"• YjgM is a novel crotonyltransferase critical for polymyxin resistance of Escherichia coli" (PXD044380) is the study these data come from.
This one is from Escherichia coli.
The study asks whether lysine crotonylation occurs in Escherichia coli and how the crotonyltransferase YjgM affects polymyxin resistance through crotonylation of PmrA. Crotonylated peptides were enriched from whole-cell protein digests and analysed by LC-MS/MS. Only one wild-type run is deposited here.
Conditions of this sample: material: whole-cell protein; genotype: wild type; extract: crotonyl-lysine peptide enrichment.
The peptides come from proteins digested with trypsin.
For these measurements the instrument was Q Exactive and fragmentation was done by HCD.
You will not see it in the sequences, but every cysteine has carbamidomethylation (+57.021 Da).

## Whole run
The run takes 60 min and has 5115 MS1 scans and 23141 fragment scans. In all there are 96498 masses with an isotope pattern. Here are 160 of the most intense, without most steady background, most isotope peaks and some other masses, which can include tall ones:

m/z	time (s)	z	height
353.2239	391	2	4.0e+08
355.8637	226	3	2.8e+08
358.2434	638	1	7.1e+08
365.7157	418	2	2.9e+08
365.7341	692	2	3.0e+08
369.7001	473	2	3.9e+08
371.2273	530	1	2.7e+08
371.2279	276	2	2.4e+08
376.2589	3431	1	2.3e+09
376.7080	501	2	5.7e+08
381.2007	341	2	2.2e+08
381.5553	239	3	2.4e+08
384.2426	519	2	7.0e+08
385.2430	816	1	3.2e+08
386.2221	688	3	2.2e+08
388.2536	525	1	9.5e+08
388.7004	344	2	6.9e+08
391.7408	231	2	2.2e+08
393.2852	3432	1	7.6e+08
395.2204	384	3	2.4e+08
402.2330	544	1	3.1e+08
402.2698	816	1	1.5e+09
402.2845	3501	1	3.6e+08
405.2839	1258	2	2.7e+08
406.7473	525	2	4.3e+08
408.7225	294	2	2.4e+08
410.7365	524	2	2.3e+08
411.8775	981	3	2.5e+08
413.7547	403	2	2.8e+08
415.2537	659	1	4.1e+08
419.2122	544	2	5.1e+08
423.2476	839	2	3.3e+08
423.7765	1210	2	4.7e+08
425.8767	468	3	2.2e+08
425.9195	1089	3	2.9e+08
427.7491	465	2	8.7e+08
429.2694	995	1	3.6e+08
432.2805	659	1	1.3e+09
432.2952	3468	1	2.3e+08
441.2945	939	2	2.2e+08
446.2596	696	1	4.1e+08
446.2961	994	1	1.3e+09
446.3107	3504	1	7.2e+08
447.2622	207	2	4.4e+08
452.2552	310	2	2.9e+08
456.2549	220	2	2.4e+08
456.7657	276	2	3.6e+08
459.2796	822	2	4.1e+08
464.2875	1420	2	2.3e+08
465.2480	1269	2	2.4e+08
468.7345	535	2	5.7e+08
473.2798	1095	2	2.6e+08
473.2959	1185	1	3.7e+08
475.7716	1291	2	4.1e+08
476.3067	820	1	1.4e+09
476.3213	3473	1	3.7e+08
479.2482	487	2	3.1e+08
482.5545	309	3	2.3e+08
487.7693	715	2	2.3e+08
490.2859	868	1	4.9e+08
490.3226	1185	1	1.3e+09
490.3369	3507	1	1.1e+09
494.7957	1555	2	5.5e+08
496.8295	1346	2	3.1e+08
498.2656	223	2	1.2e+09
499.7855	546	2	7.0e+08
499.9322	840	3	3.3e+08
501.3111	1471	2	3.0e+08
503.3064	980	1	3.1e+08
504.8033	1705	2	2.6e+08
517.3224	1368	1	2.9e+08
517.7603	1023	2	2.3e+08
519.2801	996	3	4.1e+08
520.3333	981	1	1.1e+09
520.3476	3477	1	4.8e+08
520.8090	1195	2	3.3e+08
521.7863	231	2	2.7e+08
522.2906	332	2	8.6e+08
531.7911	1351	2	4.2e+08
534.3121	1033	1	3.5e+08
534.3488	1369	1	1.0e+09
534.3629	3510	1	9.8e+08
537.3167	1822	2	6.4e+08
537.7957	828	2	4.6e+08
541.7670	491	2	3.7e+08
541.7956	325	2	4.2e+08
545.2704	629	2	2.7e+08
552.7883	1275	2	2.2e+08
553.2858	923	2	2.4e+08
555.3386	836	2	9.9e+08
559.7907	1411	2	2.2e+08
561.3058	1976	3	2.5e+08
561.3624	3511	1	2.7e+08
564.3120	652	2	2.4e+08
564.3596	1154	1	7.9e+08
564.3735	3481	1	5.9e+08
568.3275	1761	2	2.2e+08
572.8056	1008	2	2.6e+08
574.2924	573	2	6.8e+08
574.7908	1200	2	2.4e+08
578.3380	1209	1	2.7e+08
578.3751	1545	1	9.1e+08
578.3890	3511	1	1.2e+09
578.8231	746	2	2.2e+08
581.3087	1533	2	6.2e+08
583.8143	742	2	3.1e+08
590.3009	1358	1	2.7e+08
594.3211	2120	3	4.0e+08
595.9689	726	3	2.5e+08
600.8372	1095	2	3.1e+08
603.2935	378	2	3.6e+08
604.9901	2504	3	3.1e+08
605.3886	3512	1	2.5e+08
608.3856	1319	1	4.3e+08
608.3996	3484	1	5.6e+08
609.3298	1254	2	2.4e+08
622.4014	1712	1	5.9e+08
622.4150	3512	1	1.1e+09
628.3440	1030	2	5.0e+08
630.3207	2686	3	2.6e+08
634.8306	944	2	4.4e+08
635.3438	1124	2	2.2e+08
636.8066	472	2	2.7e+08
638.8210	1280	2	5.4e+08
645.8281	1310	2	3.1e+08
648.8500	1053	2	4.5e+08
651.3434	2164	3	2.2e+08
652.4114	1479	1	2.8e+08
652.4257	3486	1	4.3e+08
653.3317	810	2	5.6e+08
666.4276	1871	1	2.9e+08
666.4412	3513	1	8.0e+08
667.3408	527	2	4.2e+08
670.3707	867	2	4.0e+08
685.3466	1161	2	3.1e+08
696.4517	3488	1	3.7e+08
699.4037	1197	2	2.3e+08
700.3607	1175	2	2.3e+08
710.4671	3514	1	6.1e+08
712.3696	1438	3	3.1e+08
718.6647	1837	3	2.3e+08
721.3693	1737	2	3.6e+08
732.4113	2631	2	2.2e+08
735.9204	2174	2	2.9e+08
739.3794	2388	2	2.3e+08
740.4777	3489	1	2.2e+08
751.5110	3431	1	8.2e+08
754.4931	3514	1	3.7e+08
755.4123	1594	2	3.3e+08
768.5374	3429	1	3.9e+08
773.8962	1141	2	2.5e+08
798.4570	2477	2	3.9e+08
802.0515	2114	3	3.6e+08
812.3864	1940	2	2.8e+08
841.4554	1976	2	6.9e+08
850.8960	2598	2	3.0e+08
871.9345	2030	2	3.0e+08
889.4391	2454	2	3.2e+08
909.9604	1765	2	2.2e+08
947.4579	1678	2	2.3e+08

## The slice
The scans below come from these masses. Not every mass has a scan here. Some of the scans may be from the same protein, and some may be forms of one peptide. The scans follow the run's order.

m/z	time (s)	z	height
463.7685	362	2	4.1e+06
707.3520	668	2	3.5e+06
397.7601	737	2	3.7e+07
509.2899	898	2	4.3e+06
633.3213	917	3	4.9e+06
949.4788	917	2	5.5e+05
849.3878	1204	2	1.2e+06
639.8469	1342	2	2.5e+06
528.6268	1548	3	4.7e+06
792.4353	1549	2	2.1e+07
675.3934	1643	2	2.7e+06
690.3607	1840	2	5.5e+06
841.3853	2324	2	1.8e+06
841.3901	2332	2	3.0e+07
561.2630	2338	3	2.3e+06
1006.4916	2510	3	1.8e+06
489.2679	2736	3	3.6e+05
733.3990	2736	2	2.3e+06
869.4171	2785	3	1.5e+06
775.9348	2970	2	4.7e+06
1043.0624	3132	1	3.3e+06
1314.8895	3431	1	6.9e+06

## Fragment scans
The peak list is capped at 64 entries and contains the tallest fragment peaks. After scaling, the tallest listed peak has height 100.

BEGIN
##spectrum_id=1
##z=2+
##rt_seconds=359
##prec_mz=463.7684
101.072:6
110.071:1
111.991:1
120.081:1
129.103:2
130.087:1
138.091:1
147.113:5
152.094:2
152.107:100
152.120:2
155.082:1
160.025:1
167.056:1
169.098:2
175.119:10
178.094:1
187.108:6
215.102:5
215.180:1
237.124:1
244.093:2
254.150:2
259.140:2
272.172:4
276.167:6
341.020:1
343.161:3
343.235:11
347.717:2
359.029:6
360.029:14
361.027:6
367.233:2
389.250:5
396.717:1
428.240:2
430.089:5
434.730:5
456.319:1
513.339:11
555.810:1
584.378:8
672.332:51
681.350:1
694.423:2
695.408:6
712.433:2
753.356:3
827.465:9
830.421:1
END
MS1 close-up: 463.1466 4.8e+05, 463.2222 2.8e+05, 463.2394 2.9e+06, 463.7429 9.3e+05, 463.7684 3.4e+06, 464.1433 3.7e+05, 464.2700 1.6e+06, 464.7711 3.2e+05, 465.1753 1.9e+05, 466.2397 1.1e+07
Fragment ions: 147.113 y1+ +K; 343.235 y2+ +K[Crotonyl]; 456.319 y3+ +L; 513.339 y4+ +G; 584.378 y5+ +A; 712.433 y6+ +Q; 827.465 y7+ +D; 215.102 b2+ +VD; 343.161 b3+ +Q; 129.103 y1-H2O+; 130.087 y1-NH3+; 695.408 y6-NH3+; 187.108 a2+; 367.233 internal GLK[Crotonyl]; 101.072 immonium Q
First choice: VDQAGLK[Crotonyl]K (confidence 99%)
From: PTS system glucose-specific EIICB component (ptsG, P69788)

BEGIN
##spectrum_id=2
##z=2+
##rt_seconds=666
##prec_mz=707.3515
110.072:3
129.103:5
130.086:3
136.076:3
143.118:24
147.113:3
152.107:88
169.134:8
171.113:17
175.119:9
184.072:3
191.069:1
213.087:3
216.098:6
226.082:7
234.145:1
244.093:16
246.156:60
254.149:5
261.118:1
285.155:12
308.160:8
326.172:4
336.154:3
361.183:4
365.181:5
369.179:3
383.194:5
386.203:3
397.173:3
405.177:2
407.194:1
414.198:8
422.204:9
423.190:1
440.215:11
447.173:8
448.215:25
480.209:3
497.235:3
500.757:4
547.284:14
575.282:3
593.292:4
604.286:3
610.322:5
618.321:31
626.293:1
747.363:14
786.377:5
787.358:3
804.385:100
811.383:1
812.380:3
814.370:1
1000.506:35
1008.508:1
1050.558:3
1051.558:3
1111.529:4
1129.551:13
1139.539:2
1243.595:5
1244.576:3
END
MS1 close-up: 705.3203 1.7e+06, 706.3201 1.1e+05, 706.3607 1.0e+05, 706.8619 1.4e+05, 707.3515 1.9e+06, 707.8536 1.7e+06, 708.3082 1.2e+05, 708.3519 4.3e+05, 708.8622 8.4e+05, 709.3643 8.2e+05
Fragment ions: 175.119 y1+ +R; 246.156 y2+ +A; 361.183 y3+ +D; 448.215 y4+ +S; 547.284 y5+ +V; 618.321 y6+ +A; 747.363 y7+ +E; 804.385 y8+ +G; 1000.506 y9+ +K[Crotonyl]; 500.757 y9++; 1129.551 y10+ +E; 1243.595 y11+ +N; 171.113 b2+ +GL; 285.155 b3+ +N; 414.198 b4+ +E; 610.322 b5+ +K[Crotonyl]; 365.181 y7-H2O++; 786.377 y8-H2O+; 787.358 y8-NH3+; 1111.529 y10-H2O+; 397.173 b4-NH3+; 593.292 b5-NH3+; 143.118 a2+; 386.203 a4+; 216.098 internal NE-CO; 226.082 internal NE-H2O; 244.093 internal NE; 254.149 internal K[Crotonyl]G; 308.160 internal EK[Crotonyl]-H2O; 326.172 internal EK[Crotonyl]; 383.194 internal EK[Crotonyl]G; 422.204 internal NEK[Crotonyl]-H2O; 440.215 internal NEK[Crotonyl]; 497.235 internal NEK[Crotonyl]G
First choice: GLNEK[Crotonyl]GEAVSDAR (confidence 99%)
From: Altronate oxidoreductase (uxaB, P0A6L8)

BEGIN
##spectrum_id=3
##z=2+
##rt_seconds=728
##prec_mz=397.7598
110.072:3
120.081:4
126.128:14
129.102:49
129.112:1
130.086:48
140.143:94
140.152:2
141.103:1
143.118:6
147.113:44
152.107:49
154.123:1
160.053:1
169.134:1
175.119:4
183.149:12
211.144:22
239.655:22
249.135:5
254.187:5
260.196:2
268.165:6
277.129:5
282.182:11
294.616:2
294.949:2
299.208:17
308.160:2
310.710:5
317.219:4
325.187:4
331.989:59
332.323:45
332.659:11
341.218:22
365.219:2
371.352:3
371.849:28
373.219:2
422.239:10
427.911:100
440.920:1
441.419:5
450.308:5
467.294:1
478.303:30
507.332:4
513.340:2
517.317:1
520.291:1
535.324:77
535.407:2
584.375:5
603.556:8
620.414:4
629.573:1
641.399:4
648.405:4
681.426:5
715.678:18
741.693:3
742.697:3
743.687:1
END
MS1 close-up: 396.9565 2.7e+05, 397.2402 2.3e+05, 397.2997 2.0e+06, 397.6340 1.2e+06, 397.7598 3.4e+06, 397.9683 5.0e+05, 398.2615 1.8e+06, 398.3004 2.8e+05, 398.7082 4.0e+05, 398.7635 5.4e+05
Fragment ions: 147.113 y1+ +K; 260.196 y2+ +L; 268.165 b2+ +[Acetyl]-PK; 365.219 b3+ +P; 422.239 b4+ +G; 535.324 b5+ +I; 648.405 b6+ +L; 129.102 y1-H2O+; 130.086 y1-NH3+; 517.317 b5-H2O+; 507.332 a5+; 620.414 a6+
First choice: [Acetyl]-PKPGILK (confidence 65%); else another sequence or form (confidence 35%)
From: Protein YcgL (ycgL, P0AB45), if the peptide is right

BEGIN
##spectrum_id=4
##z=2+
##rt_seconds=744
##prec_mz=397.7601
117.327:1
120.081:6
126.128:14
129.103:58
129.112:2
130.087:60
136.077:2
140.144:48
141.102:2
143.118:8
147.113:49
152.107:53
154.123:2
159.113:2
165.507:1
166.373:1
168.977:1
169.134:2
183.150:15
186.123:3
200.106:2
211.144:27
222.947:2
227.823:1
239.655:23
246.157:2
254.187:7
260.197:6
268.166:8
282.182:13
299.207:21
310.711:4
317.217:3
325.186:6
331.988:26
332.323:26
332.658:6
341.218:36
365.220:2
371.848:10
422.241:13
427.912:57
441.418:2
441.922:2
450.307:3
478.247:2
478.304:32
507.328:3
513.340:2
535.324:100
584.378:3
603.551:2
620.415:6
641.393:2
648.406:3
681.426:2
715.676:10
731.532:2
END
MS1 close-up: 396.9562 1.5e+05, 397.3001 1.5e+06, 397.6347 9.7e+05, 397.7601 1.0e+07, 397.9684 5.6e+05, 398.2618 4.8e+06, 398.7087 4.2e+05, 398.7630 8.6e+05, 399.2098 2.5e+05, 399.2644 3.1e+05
Fragment ions: 147.113 y1+ +K; 260.197 y2+ +L; 268.166 b2+ +[Acetyl]-PK; 365.220 b3+ +P; 422.241 b4+ +G; 535.324 b5+ +I; 648.406 b6+ +L; 129.103 y1-H2O+; 130.087 y1-NH3+; 507.328 a5+; 620.415 a6+
First choice: [Acetyl]-PKPGILK (confidence 60%); else another sequence or form (confidence 40%)
From: Protein YcgL (ycgL, P0AB45), if the peptide is right

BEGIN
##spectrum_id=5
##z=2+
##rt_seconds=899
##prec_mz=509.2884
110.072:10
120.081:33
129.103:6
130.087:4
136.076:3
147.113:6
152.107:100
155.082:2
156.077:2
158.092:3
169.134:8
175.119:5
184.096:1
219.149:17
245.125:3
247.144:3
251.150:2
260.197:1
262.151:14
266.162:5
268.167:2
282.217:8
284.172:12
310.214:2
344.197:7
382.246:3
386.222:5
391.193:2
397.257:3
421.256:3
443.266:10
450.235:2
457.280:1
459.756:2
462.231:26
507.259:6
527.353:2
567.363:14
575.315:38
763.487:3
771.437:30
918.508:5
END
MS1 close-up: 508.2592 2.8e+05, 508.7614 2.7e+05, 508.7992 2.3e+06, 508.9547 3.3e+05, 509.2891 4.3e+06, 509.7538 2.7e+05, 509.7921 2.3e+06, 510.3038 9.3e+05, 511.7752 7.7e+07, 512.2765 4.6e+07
Fragment ions: 175.119 y1+ +R; 262.151 y2+ +S; 391.193 y3+ +E; 462.231 y4+ +A; 575.315 y5+ +I; 771.437 y6+ +K[Crotonyl]; 386.222 y6++; 918.508 y7+ +F; 459.756 y7++; 247.144 b2+ +VF; 443.266 b3+ +K[Crotonyl]; 158.092 y1-NH3+; 245.125 y2-NH3+; 219.149 a2+; 282.217 internal K[Crotonyl]I-CO; 310.214 internal K[Crotonyl]I; 344.197 internal FK[Crotonyl]; 457.280 internal FK[Crotonyl]I; 120.081 immonium F
First choice: VFK[Crotonyl]IAESR (confidence 99%)
From: Replicative DNA helicase DnaB (dnaB, Q8X5V3)

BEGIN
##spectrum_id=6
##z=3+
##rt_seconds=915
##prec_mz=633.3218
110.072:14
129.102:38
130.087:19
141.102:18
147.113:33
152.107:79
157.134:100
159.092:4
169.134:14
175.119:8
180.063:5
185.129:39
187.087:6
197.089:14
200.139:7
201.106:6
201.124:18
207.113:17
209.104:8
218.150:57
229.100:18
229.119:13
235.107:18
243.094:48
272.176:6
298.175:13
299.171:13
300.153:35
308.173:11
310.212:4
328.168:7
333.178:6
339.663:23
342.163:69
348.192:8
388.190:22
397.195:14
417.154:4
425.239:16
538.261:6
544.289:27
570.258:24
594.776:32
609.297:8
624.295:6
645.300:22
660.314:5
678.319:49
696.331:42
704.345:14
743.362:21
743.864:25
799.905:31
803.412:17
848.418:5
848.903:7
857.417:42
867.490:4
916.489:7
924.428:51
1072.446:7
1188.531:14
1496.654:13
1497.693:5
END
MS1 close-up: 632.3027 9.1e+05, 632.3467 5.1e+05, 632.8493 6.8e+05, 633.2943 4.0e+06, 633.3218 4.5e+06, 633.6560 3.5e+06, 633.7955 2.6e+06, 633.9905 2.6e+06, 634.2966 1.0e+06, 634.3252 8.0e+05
Fragment ions: 147.113 y1+ +K; 218.150 y2+ +A; 333.178 y3+ +D; 1188.531 y11+; 594.776 y11++; 645.300 y12++ +T; 743.362 y13++ +K[Crotonyl]; 799.905 y14++ +L; 857.417 y15++ +D; 185.129 b2+ +AL; 300.153 b3+ +D; 129.102 y1-H2O+; 130.087 y1-NH3+; 200.139 y2-H2O+; 201.124 y2-NH3+; 848.418 y15-H2O++; 848.903 y15-NH3++; 157.134 a2+; 425.239 internal DLK[Crotonyl]; 743.864 y13++ isotope
First choice: ALDLK[Crotonyl]TPGREDATEDAK (confidence 99%)
From: PTS system glucose-specific EIICB component (ptsG, P69788)

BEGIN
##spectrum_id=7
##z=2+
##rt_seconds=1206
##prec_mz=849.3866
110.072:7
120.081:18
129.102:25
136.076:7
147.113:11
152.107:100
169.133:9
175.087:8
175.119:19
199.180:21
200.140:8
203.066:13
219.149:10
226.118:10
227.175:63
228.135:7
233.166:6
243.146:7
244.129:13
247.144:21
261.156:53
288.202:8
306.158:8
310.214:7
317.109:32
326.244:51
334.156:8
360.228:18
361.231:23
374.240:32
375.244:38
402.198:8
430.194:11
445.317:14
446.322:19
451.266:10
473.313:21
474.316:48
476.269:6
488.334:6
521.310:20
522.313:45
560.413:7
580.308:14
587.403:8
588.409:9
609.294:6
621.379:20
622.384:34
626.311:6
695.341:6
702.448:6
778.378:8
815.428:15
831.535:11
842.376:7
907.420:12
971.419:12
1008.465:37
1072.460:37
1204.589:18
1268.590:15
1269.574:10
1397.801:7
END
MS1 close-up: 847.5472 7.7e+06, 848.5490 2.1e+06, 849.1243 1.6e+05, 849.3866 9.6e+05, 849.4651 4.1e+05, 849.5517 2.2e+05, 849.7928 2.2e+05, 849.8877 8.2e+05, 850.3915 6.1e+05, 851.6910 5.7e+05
Fragment ions: 175.119 y1+ +R; 288.202 y2+ +I; 451.266 y3+ +Y; 580.308 y4+ +E; 695.341 y5+ +D; 842.376 y6+ +M[Oxidation]; 971.419 y7+ +E; 1072.460 y8+ +T; 1268.590 y9+ +K[Crotonyl]; 203.066 b2+ +SD; 317.109 b3+ +N; 430.194 b4+ +L; 626.311 b5+ +K[Crotonyl]; 778.378 y6-CH4SO+; 907.420 y7-CH4SO+; 1008.465 y8-CH4SO+; 1204.589 y9-CH4SO+; 609.294 b5-NH3+; 402.198 a4+; 136.076 immonium Y
First choice: SDNLK[Crotonyl]TEM[Oxidation]DEYIR (confidence 99%)
From: PTS system glucose-specific EIICB component (ptsG, P69788)

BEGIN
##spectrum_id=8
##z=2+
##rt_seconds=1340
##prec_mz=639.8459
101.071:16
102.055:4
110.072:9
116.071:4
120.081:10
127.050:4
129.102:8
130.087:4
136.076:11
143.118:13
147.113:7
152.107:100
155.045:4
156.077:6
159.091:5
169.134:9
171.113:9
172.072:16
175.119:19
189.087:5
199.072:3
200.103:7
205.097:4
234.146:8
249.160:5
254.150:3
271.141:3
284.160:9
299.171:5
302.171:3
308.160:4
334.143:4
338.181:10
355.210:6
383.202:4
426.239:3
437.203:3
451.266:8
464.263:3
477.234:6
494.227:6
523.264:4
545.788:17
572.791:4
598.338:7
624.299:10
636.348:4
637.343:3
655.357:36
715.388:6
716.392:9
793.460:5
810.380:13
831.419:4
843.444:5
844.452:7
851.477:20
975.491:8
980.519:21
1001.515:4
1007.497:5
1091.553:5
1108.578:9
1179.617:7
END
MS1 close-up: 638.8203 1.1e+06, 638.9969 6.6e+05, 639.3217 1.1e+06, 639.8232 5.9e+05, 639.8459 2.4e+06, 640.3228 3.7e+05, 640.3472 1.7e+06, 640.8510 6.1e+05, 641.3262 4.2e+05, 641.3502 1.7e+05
Fragment ions: 175.119 y1+ +R; 338.181 y2+ +Y; 451.266 y3+ +L; 598.338 y4+ +F; 655.357 y5+ +G; 851.477 y6+ +K[Crotonyl]; 426.239 y6++; 980.519 y7+ +E; 1108.578 y8+ +Q; 1179.617 y9+ +A; 171.113 b2+ +VA; 299.171 b3+ +Q; 1091.553 y8-NH3+; 545.788 y8-H2O++; 143.118 a2+; 101.071 immonium Q; 102.055 immonium E; 120.081 immonium F; 136.076 immonium Y
First choice: VAQEK[Crotonyl]GFLYR (confidence 99%)
From: Lipopolysaccharide glucosyltransferase WaaG (waaG, P25740)

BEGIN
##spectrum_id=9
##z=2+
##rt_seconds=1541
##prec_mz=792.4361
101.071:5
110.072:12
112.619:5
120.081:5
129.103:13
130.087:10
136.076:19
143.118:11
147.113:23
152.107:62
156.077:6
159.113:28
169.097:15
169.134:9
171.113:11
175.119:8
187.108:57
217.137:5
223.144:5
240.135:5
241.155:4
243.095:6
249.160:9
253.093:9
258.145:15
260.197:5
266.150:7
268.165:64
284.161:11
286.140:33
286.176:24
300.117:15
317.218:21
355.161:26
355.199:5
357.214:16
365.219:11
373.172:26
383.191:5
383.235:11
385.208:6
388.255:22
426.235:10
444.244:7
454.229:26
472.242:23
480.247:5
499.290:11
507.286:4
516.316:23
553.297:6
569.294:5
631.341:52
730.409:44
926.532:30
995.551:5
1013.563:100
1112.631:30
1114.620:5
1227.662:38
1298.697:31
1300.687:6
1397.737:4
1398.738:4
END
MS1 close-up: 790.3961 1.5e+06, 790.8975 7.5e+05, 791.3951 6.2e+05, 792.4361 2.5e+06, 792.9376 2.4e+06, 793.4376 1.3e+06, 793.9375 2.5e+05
Fragment ions: 147.113 y1+ +K; 260.197 y2+ +L; 317.218 y3+ +G; 388.255 y4+ +A; 516.316 y5+ +Q; 631.341 y6+ +D; 730.409 y7+ +V; 926.532 y8+ +K[Crotonyl]; 1013.563 y9+ +S; 507.286 y9++; 1112.631 y10+ +V; 1227.662 y11+ +D; 1298.697 y12+ +A; 187.108 b2+ +VS; 286.176 b3+ +V; 357.214 b4+ +A; 472.242 b5+ +D; 129.103 y1-H2O+; 130.087 y1-NH3+; 499.290 y5-NH3+; 995.551 y9-H2O+; 169.097 b2-H2O+; 268.165 b3-H2O+; 454.229 b5-H2O+; 553.297 b6-H2O+; 159.113 a2+; 444.244 a5+; 143.118 internal VA-CO; 171.113 internal VA; 240.135 internal SVA-H2O; 258.145 internal SVA; 266.150 internal SK[Crotonyl]-H2O; 284.161 internal SK[Crotonyl]; 286.140 internal VAD; 373.172 internal SVAD; 385.208 internal VADV; 101.071 immonium Q
First choice: VSVADVSK[Crotonyl]VDQAGLK (confidence 99%)
From: PTS system glucose-specific EIICB component (ptsG, P69788)

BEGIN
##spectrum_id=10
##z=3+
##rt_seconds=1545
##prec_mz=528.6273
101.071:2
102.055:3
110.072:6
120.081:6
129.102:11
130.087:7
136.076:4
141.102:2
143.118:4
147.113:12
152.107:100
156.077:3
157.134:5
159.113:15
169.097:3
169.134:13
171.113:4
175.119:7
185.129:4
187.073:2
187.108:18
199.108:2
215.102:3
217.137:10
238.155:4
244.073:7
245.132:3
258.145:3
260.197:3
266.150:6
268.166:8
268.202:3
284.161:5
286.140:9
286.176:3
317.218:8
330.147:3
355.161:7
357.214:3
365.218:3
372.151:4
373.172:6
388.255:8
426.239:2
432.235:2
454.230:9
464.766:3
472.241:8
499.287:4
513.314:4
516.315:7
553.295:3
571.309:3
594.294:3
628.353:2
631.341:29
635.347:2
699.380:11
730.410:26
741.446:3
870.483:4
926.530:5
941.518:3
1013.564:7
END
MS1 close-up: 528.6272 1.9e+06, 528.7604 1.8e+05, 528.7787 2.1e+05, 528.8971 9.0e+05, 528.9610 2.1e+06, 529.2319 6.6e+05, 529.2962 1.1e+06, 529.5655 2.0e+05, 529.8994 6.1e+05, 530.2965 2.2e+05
Same neutral mass as scan 9, in a different charge state and at about the same time. The peaks in common include scan 9's y2+, y3+, y4+, y5+, y6+, y7+, y8+ and y9+.
Fragment ions: 147.113 y1+ +K; 260.197 y2+ +L; 317.218 y3+ +G; 159.113 y3++; 388.255 y4+ +A; 516.315 y5+ +Q; 631.341 y6+ +D; 730.410 y7+ +V; 926.530 y8+ +K[Crotonyl]; 1013.564 y9+ +S; 699.380 y13++; 187.108 b2+ +VS; 286.176 b3+ +V; 357.214 b4+ +A; 472.241 b5+ +D; 571.309 b6+ +V; 129.102 y1-H2O+; 130.087 y1-NH3+; 499.287 y5-NH3+; 169.097 b2-H2O+; 268.166 b3-H2O+; 454.230 b5-H2O+; 553.295 b6-H2O+; 143.118 internal VA-CO; 171.113 internal VA; 187.073 internal AD; 215.102 internal DV; 258.145 internal SVA; 266.150 internal SK[Crotonyl]-H2O; 284.161 internal SK[Crotonyl]; 286.140 internal VAD; 372.151 internal DQAG; 373.172 internal SVAD; 101.071 immonium Q
First choice: VSVADVSK[Crotonyl]VDQAGLK (confidence 99%)
From: PTS system glucose-specific EIICB component (ptsG, P69788)

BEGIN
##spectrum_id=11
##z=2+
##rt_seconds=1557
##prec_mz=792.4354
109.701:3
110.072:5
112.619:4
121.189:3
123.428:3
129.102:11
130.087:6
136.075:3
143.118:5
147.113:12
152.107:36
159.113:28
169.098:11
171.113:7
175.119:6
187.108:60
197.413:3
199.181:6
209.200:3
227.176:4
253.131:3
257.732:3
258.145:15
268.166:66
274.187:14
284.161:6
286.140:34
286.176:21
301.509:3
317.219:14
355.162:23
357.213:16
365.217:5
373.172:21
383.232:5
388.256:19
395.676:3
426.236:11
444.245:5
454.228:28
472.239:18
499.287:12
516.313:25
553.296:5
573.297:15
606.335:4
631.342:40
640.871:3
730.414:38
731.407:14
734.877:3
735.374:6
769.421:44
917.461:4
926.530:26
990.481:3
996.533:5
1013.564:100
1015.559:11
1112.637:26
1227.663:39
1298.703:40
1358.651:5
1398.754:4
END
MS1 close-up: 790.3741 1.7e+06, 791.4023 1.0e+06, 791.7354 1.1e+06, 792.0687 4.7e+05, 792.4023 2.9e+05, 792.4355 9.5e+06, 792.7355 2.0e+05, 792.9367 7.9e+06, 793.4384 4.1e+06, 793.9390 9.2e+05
The same precursor as scan 9 and at about the same time. Shared peaks include scan 9's y5+, y6+, y7+, y8+, y9+, y10+, y11+ and y12+.
Fragment ions: 147.113 y1+ +K; 317.219 y3+ +GL; 388.256 y4+ +A; 516.313 y5+ +Q; 631.342 y6+ +D; 730.414 y7+ +V; 926.530 y8+ +K[Crotonyl]; 1013.564 y9+ +S; 1112.637 y10+ +V; 1227.663 y11+ +D; 1298.703 y12+ +A; 187.108 b2+ +VS; 286.176 b3+ +V; 357.213 b4+ +A; 472.239 b5+ +D; 129.102 y1-H2O+; 130.087 y1-NH3+; 499.287 y5-NH3+; 996.533 y9-NH3+; 169.098 b2-H2O+; 268.166 b3-H2O+; 454.228 b5-H2O+; 553.296 b6-H2O+; 159.113 a2+; 444.245 a5+; 143.118 internal VA-CO; 171.113 internal VA; 258.145 internal SVA; 284.161 internal SK[Crotonyl]; 286.140 internal VAD; 365.217 internal VSK[Crotonyl]-H2O; 373.172 internal SVAD; 383.232 internal VSK[Crotonyl]
First choice: VSVADVSK[Crotonyl]VDQAGLK (confidence 99%)
From: PTS system glucose-specific EIICB component (ptsG, P69788)

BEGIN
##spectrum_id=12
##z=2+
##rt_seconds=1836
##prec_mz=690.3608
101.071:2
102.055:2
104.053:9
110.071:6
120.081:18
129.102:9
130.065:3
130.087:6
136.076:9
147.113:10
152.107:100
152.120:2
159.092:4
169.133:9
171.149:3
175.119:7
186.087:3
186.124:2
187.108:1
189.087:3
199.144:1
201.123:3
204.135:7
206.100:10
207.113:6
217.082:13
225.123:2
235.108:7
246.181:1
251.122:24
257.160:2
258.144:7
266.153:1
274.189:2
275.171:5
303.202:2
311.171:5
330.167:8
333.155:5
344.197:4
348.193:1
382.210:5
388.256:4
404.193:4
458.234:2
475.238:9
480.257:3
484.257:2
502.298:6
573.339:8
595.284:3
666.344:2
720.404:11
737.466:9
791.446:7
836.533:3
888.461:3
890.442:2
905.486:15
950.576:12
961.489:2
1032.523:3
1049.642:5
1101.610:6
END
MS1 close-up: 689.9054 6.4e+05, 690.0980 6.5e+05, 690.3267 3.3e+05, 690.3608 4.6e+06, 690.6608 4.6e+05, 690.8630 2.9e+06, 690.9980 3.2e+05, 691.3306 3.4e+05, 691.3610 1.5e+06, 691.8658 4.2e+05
Fragment ions: 147.113 y1+ +K; 275.171 y2+ +Q; 388.256 y3+ +L; 502.298 y4+ +N; 573.339 y5+ +A; 720.404 y6+ +F; 791.446 y7+ +A; 905.486 y8+ +N; 1101.610 y9+ +K[Crotonyl]; 475.238 b3+ +MFK[Crotonyl]; 404.193 b6++ +NAF; 129.102 y1-H2O+; 130.087 y1-NH3+; 257.160 y2-H2O+; 258.144 y2-NH3+; 888.461 y8-NH3+; 251.122 a2+; 333.155 internal NAF; 382.210 internal K[Crotonyl]NA; 101.071 immonium Q; 104.053 immonium M; 120.081 immonium F
First choice: MFK[Crotonyl]NAFANLQK (confidence 99%)
From: PTS system glucose-specific EIICB component (ptsG, P69788)

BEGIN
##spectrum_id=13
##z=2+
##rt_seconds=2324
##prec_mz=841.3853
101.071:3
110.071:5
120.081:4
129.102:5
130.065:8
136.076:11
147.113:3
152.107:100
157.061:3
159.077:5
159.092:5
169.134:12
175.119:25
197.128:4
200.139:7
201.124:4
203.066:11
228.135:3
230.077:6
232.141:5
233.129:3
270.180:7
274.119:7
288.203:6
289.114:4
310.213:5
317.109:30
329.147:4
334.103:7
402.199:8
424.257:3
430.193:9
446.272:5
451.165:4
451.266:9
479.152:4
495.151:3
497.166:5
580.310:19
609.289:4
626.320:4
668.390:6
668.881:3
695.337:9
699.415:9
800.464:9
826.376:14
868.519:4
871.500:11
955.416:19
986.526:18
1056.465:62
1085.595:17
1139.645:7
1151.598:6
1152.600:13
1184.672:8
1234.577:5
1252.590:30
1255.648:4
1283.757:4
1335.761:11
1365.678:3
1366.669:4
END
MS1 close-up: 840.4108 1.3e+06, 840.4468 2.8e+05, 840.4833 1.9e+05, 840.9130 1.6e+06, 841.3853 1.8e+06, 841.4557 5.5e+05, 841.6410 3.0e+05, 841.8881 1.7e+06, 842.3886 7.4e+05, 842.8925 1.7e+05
Relative to scan 7, the neutral mass is about 16.00 Da lighter. Shared peaks include scan 7's b3+, b4+, b5+, y1+, y2+, y3+, y4+ and y5+. Moved by the same mass: scan 7's y6+ to 826.376, y7+ to 955.416, y8+ to 1056.465, y9+ to 1252.590.
Fragment ions: 175.119 y1+ +R; 288.203 y2+ +I; 451.266 y3+ +Y; 580.310 y4+ +E; 695.337 y5+ +D; 826.376 y6+ +M; 955.416 y7+ +E; 1056.465 y8+ +T; 1252.590 y9+ +K[Crotonyl]; 1365.678 y10+ +L; 203.066 b2+ +SD; 317.109 b3+ +N; 430.193 b4+ +L; 626.320 b5+ +K[Crotonyl]; 1234.577 y9-H2O+; 609.289 b5-NH3+; 289.114 a3+; 402.199 a4+; 200.139 internal NL-CO; 228.135 internal NL; 230.077 internal DN; 310.213 internal LK[Crotonyl]; 424.257 internal NLK[Crotonyl]; 136.076 immonium Y
First choice: SDNLK[Crotonyl]TEMDEYIR (confidence 90%)
From: PTS system glucose-specific EIICB component (ptsG, P69788)

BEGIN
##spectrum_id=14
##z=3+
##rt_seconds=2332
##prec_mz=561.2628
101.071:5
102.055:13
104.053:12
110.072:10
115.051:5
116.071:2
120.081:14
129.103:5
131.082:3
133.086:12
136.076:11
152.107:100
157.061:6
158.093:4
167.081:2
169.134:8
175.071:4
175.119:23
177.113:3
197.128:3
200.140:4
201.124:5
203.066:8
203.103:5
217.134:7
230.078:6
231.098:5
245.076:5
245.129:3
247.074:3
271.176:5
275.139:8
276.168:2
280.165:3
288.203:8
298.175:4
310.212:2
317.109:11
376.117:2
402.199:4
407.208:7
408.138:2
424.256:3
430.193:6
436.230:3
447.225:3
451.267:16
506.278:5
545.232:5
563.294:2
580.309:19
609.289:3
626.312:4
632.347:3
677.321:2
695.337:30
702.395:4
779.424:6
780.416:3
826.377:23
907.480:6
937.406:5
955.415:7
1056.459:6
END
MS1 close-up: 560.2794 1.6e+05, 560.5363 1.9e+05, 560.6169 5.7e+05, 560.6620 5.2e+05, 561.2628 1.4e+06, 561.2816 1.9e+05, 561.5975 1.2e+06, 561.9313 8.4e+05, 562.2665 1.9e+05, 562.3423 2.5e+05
Same neutral mass as scan 13, at another charge and at about the same time. The peaks in common include that scan's y1+, y2+, y3+, y4+, y5+, y6+, y7+ and y8+.
Fragment ions: 175.119 y1+ +R; 288.203 y2+ +I; 451.267 y3+ +Y; 580.309 y4+ +E; 695.337 y5+ +D; 826.377 y6+ +M; 955.415 y7+ +E; 1056.459 y8+ +T; 203.066 b2+ +SD; 317.109 b3+ +N; 430.193 b4+ +L; 626.312 b5+ +K[Crotonyl]; 158.093 y1-NH3+; 271.176 y2-NH3+; 677.321 y5-H2O+; 937.406 y7-H2O+; 609.289 b5-NH3+; 175.071 a2+; 402.199 a4+; 376.117 internal EMD; 408.138 internal DEY; 424.256 internal NLK[Crotonyl]; 102.055 immonium E; 104.053 immonium M; 136.076 immonium Y
First choice: SDNLK[Crotonyl]TEMDEYIR (confidence 99%)
From: PTS system glucose-specific EIICB component (ptsG, P69788)

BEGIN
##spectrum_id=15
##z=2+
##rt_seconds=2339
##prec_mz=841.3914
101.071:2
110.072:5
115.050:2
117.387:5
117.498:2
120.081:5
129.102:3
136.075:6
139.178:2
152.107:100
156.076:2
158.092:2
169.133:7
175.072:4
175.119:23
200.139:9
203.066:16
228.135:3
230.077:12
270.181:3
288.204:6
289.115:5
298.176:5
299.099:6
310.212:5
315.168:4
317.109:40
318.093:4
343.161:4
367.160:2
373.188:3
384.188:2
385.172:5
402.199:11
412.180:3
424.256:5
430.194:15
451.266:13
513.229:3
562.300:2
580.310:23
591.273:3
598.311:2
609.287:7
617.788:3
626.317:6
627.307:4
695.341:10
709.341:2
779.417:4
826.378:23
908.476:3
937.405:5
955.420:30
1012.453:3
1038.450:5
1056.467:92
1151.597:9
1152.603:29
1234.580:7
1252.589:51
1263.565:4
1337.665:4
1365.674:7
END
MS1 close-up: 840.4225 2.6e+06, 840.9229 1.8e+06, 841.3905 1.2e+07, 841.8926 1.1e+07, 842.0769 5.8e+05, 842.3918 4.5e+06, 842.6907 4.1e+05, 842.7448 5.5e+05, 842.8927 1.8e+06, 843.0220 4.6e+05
The same neutral mass as scan 14, at another charge and at about the same time. Recurring here: scan 14's y1+, y2+, y3+, y4+, y5+, y6+, y7+ and y8+.
Fragment ions: 175.119 y1+ +R; 288.204 y2+ +I; 451.266 y3+ +Y; 580.310 y4+ +E; 695.341 y5+ +D; 826.378 y6+ +M; 955.420 y7+ +E; 1056.467 y8+ +T; 1252.589 y9+ +K[Crotonyl]; 1365.674 y10+ +L; 203.066 b2+ +SD; 317.109 b3+ +N; 430.194 b4+ +L; 626.317 b5+ +K[Crotonyl]; 158.092 y1-NH3+; 562.300 y4-H2O+; 937.405 y7-H2O+; 1038.450 y8-H2O+; 1234.580 y9-H2O+; 617.788 y9-H2O++; 299.099 b3-H2O+; 412.180 b4-H2O+; 609.287 b5-NH3+; 175.072 a2+; 289.115 a3+; 402.199 a4+; 200.139 internal NL-CO; 228.135 internal NL; 230.077 internal DN; 270.181 internal K[Crotonyl]T-CO; 298.176 internal K[Crotonyl]T; 310.212 internal LK[Crotonyl]; 343.161 internal DNL; 424.256 internal NLK[Crotonyl]; 136.075 immonium Y
First choice: SDNLK[Crotonyl]TEMDEYIR (confidence 99%)
From: PTS system glucose-specific EIICB component (ptsG, P69788)

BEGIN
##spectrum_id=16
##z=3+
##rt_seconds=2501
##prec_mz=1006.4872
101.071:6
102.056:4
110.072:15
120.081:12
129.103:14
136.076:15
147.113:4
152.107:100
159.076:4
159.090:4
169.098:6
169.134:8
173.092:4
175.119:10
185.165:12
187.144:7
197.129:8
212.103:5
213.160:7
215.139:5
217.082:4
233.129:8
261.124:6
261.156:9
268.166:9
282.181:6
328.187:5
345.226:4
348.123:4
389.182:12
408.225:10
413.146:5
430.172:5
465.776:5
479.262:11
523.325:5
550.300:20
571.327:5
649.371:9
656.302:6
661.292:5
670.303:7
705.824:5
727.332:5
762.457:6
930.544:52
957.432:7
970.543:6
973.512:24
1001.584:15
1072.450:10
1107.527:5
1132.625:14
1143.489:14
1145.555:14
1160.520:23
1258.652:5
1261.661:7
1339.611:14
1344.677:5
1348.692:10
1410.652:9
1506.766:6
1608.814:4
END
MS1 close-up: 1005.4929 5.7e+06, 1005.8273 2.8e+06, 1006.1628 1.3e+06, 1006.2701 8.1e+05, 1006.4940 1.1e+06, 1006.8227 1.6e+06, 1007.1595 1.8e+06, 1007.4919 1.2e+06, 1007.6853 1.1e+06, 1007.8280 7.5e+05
Fragment ions: 147.113 y1+ +K; 261.156 y3+ +GG; 408.225 y4+ +F; 479.262 y5+ +A; 550.300 y6+ +A; 649.371 y7+ +V; 762.457 y8+ +L; 930.544 y10+ +PA; 465.776 y10++; 1001.584 y11+ +A; 1132.625 y12+ +M; 1261.661 y13+ +E; 1348.692 y14+ +S; 1506.766 y16+ +GT; 973.512 y20++; 656.302 b6+; 727.332 b7+ +A; 957.432 b9+ +TE; 1072.450 b10+ +D; 1143.489 b11+ +A; 1339.611 b12+ +K[Crotonyl]; 670.303 b12++; 1410.652 b13+ +A; 705.824 b13++; 129.103 y1-H2O+; 159.076 internal TG; 169.098 internal AP; 173.092 internal AT; 185.165 internal LV-CO; 213.160 internal LV; 217.082 internal SE; 268.166 internal AK[Crotonyl]; 282.181 internal PAL; 348.123 internal SEM; 523.325 internal PALVAA; 102.056 immonium E; 120.081 immonium F
First choice: TPGREDATEDAK[Crotonyl]ATGTSEMAPALVAAFGGK (confidence 99%)
From: PTS system glucose-specific EIICB component (ptsG, P69788)

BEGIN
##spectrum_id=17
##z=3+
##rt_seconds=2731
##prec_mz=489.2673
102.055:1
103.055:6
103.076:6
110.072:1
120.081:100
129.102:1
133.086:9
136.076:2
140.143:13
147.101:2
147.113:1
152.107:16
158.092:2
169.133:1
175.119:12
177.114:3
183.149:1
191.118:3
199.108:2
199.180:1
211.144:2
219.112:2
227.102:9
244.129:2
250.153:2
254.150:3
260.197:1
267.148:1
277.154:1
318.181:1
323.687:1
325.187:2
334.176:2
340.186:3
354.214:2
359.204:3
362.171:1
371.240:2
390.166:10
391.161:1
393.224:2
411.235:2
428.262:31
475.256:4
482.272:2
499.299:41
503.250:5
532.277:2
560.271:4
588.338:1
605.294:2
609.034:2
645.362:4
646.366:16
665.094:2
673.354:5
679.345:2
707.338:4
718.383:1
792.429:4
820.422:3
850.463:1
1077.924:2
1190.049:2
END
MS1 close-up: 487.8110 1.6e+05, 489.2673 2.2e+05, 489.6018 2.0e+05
Fragment ions: 175.119 y1+ +R; 371.240 y2+ +K[Crotonyl]; 428.262 y3+ +G; 499.299 y4+ +A; 250.153 y4++; 646.366 y5+ +F; 323.687 y5++; 850.463 y7+ +GF; 482.272 y8++ +L; 211.144 b2+ +LP; 340.186 b3+ +E; 503.250 b4+ +Y; 673.354 b6+ +LG; 820.422 b7+ +F; 158.092 y1-NH3+; 354.214 y2-NH3+; 411.235 y3-NH3+; 183.149 a2+; 475.256 a4+; 645.362 a6+; 792.429 a7+; 191.118 internal FA-CO; 199.108 internal PE-CO; 219.112 internal FA; 227.102 internal PE; 254.150 internal GK[Crotonyl]; 277.154 internal YL; 318.181 internal LGF; 325.187 internal AGK[Crotonyl]; 334.176 internal YLG; 390.166 internal PEY; 560.271 internal PEYLG; 707.338 internal PEYLGF; 102.055 immonium E; 120.081 immonium F; 136.076 immonium Y
First choice: LPEYLGFFAGK[Crotonyl]R (confidence 99%)
From: PTS system glucose-specific EIICB component (ptsG, P69788)

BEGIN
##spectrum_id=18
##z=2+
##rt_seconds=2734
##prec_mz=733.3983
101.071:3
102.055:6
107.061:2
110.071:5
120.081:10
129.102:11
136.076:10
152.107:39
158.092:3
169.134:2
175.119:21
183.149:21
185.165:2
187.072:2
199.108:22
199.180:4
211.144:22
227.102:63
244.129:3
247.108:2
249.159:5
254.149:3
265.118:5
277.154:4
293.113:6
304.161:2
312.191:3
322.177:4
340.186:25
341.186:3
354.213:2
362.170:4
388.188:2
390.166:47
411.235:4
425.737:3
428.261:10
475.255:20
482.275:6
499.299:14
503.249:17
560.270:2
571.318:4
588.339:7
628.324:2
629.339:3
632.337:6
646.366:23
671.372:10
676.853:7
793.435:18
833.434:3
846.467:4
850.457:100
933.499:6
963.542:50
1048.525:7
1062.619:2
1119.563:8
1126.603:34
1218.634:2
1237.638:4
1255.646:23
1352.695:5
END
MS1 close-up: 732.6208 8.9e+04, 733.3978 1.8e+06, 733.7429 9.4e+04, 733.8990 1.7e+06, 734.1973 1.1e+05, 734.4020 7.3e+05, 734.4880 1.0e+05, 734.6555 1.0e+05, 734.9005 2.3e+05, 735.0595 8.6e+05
The same neutral mass as scan 17, in a different charge state and at about the same time. Recurring here: that scan's b3+, b4+, y1+, y3+, y4+, y5+, y7+ and y8++.
Fragment ions: 175.119 y1+ +R; 428.261 y3+ +GK[Crotonyl]; 499.299 y4+ +A; 646.366 y5+ +F; 793.435 y6+ +F; 850.457 y7+ +G; 963.542 y8+ +L; 482.275 y8++; 1126.603 y9+ +Y; 1255.646 y10+ +E; 628.324 y10++; 1352.695 y11+ +P; 676.853 y11++; 211.144 b2+ +LP; 340.186 b3+ +E; 503.249 b4+ +Y; 158.092 y1-NH3+; 354.213 y2-NH3+; 411.235 y3-NH3+; 629.339 y5-NH3+; 833.434 y7-NH3+; 1237.638 y10-H2O+; 322.177 b3-H2O+; 183.149 a2+; 312.191 a3+; 475.255 a4+; 199.108 internal PE-CO; 227.102 internal PE; 249.159 internal YL-CO; 254.149 internal GK[Crotonyl]; 265.118 internal EY-CO; 277.154 internal YL; 293.113 internal EY; 390.166 internal PEY; 560.270 internal PEYLG; 102.055 immonium E; 120.081 immonium F; 136.076 immonium Y
First choice: LPEYLGFFAGK[Crotonyl]R (confidence 99%)
From: PTS system glucose-specific EIICB component (ptsG, P69788)

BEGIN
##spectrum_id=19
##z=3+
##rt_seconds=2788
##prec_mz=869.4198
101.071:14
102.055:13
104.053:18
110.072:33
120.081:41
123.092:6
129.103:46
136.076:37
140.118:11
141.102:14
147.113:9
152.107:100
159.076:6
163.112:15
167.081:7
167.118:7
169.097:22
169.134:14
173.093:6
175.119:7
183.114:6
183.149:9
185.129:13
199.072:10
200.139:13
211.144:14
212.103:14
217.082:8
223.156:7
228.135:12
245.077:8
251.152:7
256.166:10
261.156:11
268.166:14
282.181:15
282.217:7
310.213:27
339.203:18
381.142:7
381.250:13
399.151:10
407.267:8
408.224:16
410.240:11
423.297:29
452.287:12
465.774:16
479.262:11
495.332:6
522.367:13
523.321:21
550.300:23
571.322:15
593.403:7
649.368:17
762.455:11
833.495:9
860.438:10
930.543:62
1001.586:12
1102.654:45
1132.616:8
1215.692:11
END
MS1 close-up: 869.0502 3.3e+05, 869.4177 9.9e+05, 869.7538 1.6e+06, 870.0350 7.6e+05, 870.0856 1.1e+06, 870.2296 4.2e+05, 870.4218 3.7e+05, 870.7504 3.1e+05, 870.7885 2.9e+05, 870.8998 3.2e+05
Relative to scan 16, this peptide measures about 411.20 Da lighter. Shared peaks include scan 16's y5+, y6+, y7+, y8+, y10+, y10++, y11+ and y12+.
Fragment ions: 147.113 y1+ +K; 261.156 y3+ +GG; 408.224 y4+ +F; 479.262 y5+ +A; 550.300 y6+ +A; 649.368 y7+ +V; 762.455 y8+ +L; 833.495 y9+ +A; 930.543 y10+ +P; 465.774 y10++; 1001.586 y11+ +A; 1132.616 y12+ +M; 245.077 b2+ +ED; 129.103 y1-H2O+; 399.151 b4-H2O+; 102.055 a1+; 217.082 a2+; 282.181 internal PAL; 339.203 internal AK[Crotonyl]A; 381.250 internal PALV; 452.287 internal PALVA; 523.321 internal PALVAA; 104.053 immonium M; 120.081 immonium F
First choice: EDATEDAK[Crotonyl]ATGTSEMAPALVAAFGGK (confidence 90%)
From: PTS system glucose-specific EIICB component (ptsG, P69788)

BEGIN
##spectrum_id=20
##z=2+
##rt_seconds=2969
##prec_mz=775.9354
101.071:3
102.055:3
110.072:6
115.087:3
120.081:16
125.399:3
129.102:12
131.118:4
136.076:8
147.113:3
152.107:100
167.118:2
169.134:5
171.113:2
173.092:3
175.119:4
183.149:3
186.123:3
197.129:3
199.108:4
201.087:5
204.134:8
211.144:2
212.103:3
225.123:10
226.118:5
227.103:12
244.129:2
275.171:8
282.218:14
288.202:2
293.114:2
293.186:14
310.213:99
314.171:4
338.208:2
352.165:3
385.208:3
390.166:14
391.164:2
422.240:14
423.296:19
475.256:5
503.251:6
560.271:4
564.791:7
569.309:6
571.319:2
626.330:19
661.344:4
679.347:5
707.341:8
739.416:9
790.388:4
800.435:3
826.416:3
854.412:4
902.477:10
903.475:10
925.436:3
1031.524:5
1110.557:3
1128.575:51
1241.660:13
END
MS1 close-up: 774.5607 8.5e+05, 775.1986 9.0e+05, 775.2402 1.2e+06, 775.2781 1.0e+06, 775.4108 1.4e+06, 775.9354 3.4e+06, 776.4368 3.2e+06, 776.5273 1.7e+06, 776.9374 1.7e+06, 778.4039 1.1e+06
Fragment ions: 147.113 y1+ +K; 204.134 y2+ +G; 275.171 y3+ +A; 422.240 y4+ +F; 569.309 y5+ +F; 626.330 y6+ +G; 739.416 y7+ +L; 902.477 y8+ +Y; 1031.524 y9+ +E; 1128.575 y10+ +P; 564.791 y10++; 1241.660 y11+ +L; 310.213 b2+ +IK[Crotonyl]; 423.296 b3+ +L; 129.102 y1-H2O+; 186.123 y2-H2O+; 1110.557 y10-H2O+; 293.186 b2-NH3+; 282.218 a2+; 171.113 internal LG; 183.149 internal LP-CO; 199.108 internal PE-CO; 211.144 internal LP; 227.103 internal PE; 293.114 internal EY; 352.165 internal GFF; 390.166 internal PEY; 503.251 internal LPEY; 560.271 internal PEYLG; 707.341 internal PEYLGF; 102.055 immonium E; 120.081 immonium F; 136.076 immonium Y; 903.475 y8+ isotope
First choice: IK[Crotonyl]LPEYLGFFAGK (confidence 99%)
From: PTS system glucose-specific EIICB component (ptsG, P69788)

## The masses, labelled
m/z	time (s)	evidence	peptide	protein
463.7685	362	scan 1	VDQAGLK[Crotonyl]K	ptsG
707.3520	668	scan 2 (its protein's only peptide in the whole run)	GLNEK[Crotonyl]GEAVSDAR	uxaB (rests on one peptide)
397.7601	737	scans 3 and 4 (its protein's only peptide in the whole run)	[Acetyl]-PKPGILK (uncertain)	ycgL, if the peptide is right (rests on one peptide)
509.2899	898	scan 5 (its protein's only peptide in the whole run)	VFK[Crotonyl]IAESR	dnaB (rests on one peptide)
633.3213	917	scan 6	ALDLK[Crotonyl]TPGREDATEDAK	ptsG
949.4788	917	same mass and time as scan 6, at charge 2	ALDLK[Crotonyl]TPGREDATEDAK	ptsG
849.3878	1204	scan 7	SDNLK[Crotonyl]TEM[Oxidation]DEYIR	ptsG
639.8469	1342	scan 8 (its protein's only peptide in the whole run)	VAQEK[Crotonyl]GFLYR	waaG (rests on one peptide)
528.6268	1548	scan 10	VSVADVSK[Crotonyl]VDQAGLK	ptsG
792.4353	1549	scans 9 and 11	VSVADVSK[Crotonyl]VDQAGLK	ptsG
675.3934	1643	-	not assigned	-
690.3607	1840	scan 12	MFK[Crotonyl]NAFANLQK	ptsG
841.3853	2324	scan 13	SDNLK[Crotonyl]TEMDEYIR	ptsG
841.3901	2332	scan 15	SDNLK[Crotonyl]TEMDEYIR	ptsG
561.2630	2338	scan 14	SDNLK[Crotonyl]TEMDEYIR	ptsG
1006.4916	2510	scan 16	TPGREDATEDAK[Crotonyl]ATGTSEMAPALVAAFGGK	ptsG
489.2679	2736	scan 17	LPEYLGFFAGK[Crotonyl]R	ptsG
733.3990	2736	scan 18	LPEYLGFFAGK[Crotonyl]R	ptsG
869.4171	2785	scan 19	EDATEDAK[Crotonyl]ATGTSEMAPALVAAFGGK	ptsG
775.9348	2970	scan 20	IK[Crotonyl]LPEYLGFFAGK	ptsG
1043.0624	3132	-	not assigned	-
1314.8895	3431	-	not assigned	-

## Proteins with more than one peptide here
- Scans 1, 6, 7, 9, 10, 11, 12, 13, 14, 15, 16, 17, 18, 19 and 20: 9 peptides of PTS system glucose-specific EIICB component (ptsG, P69788). These scans cover residues 1-11, 138-151, 378-412, 427-442 and 463-475 of its 477 residues.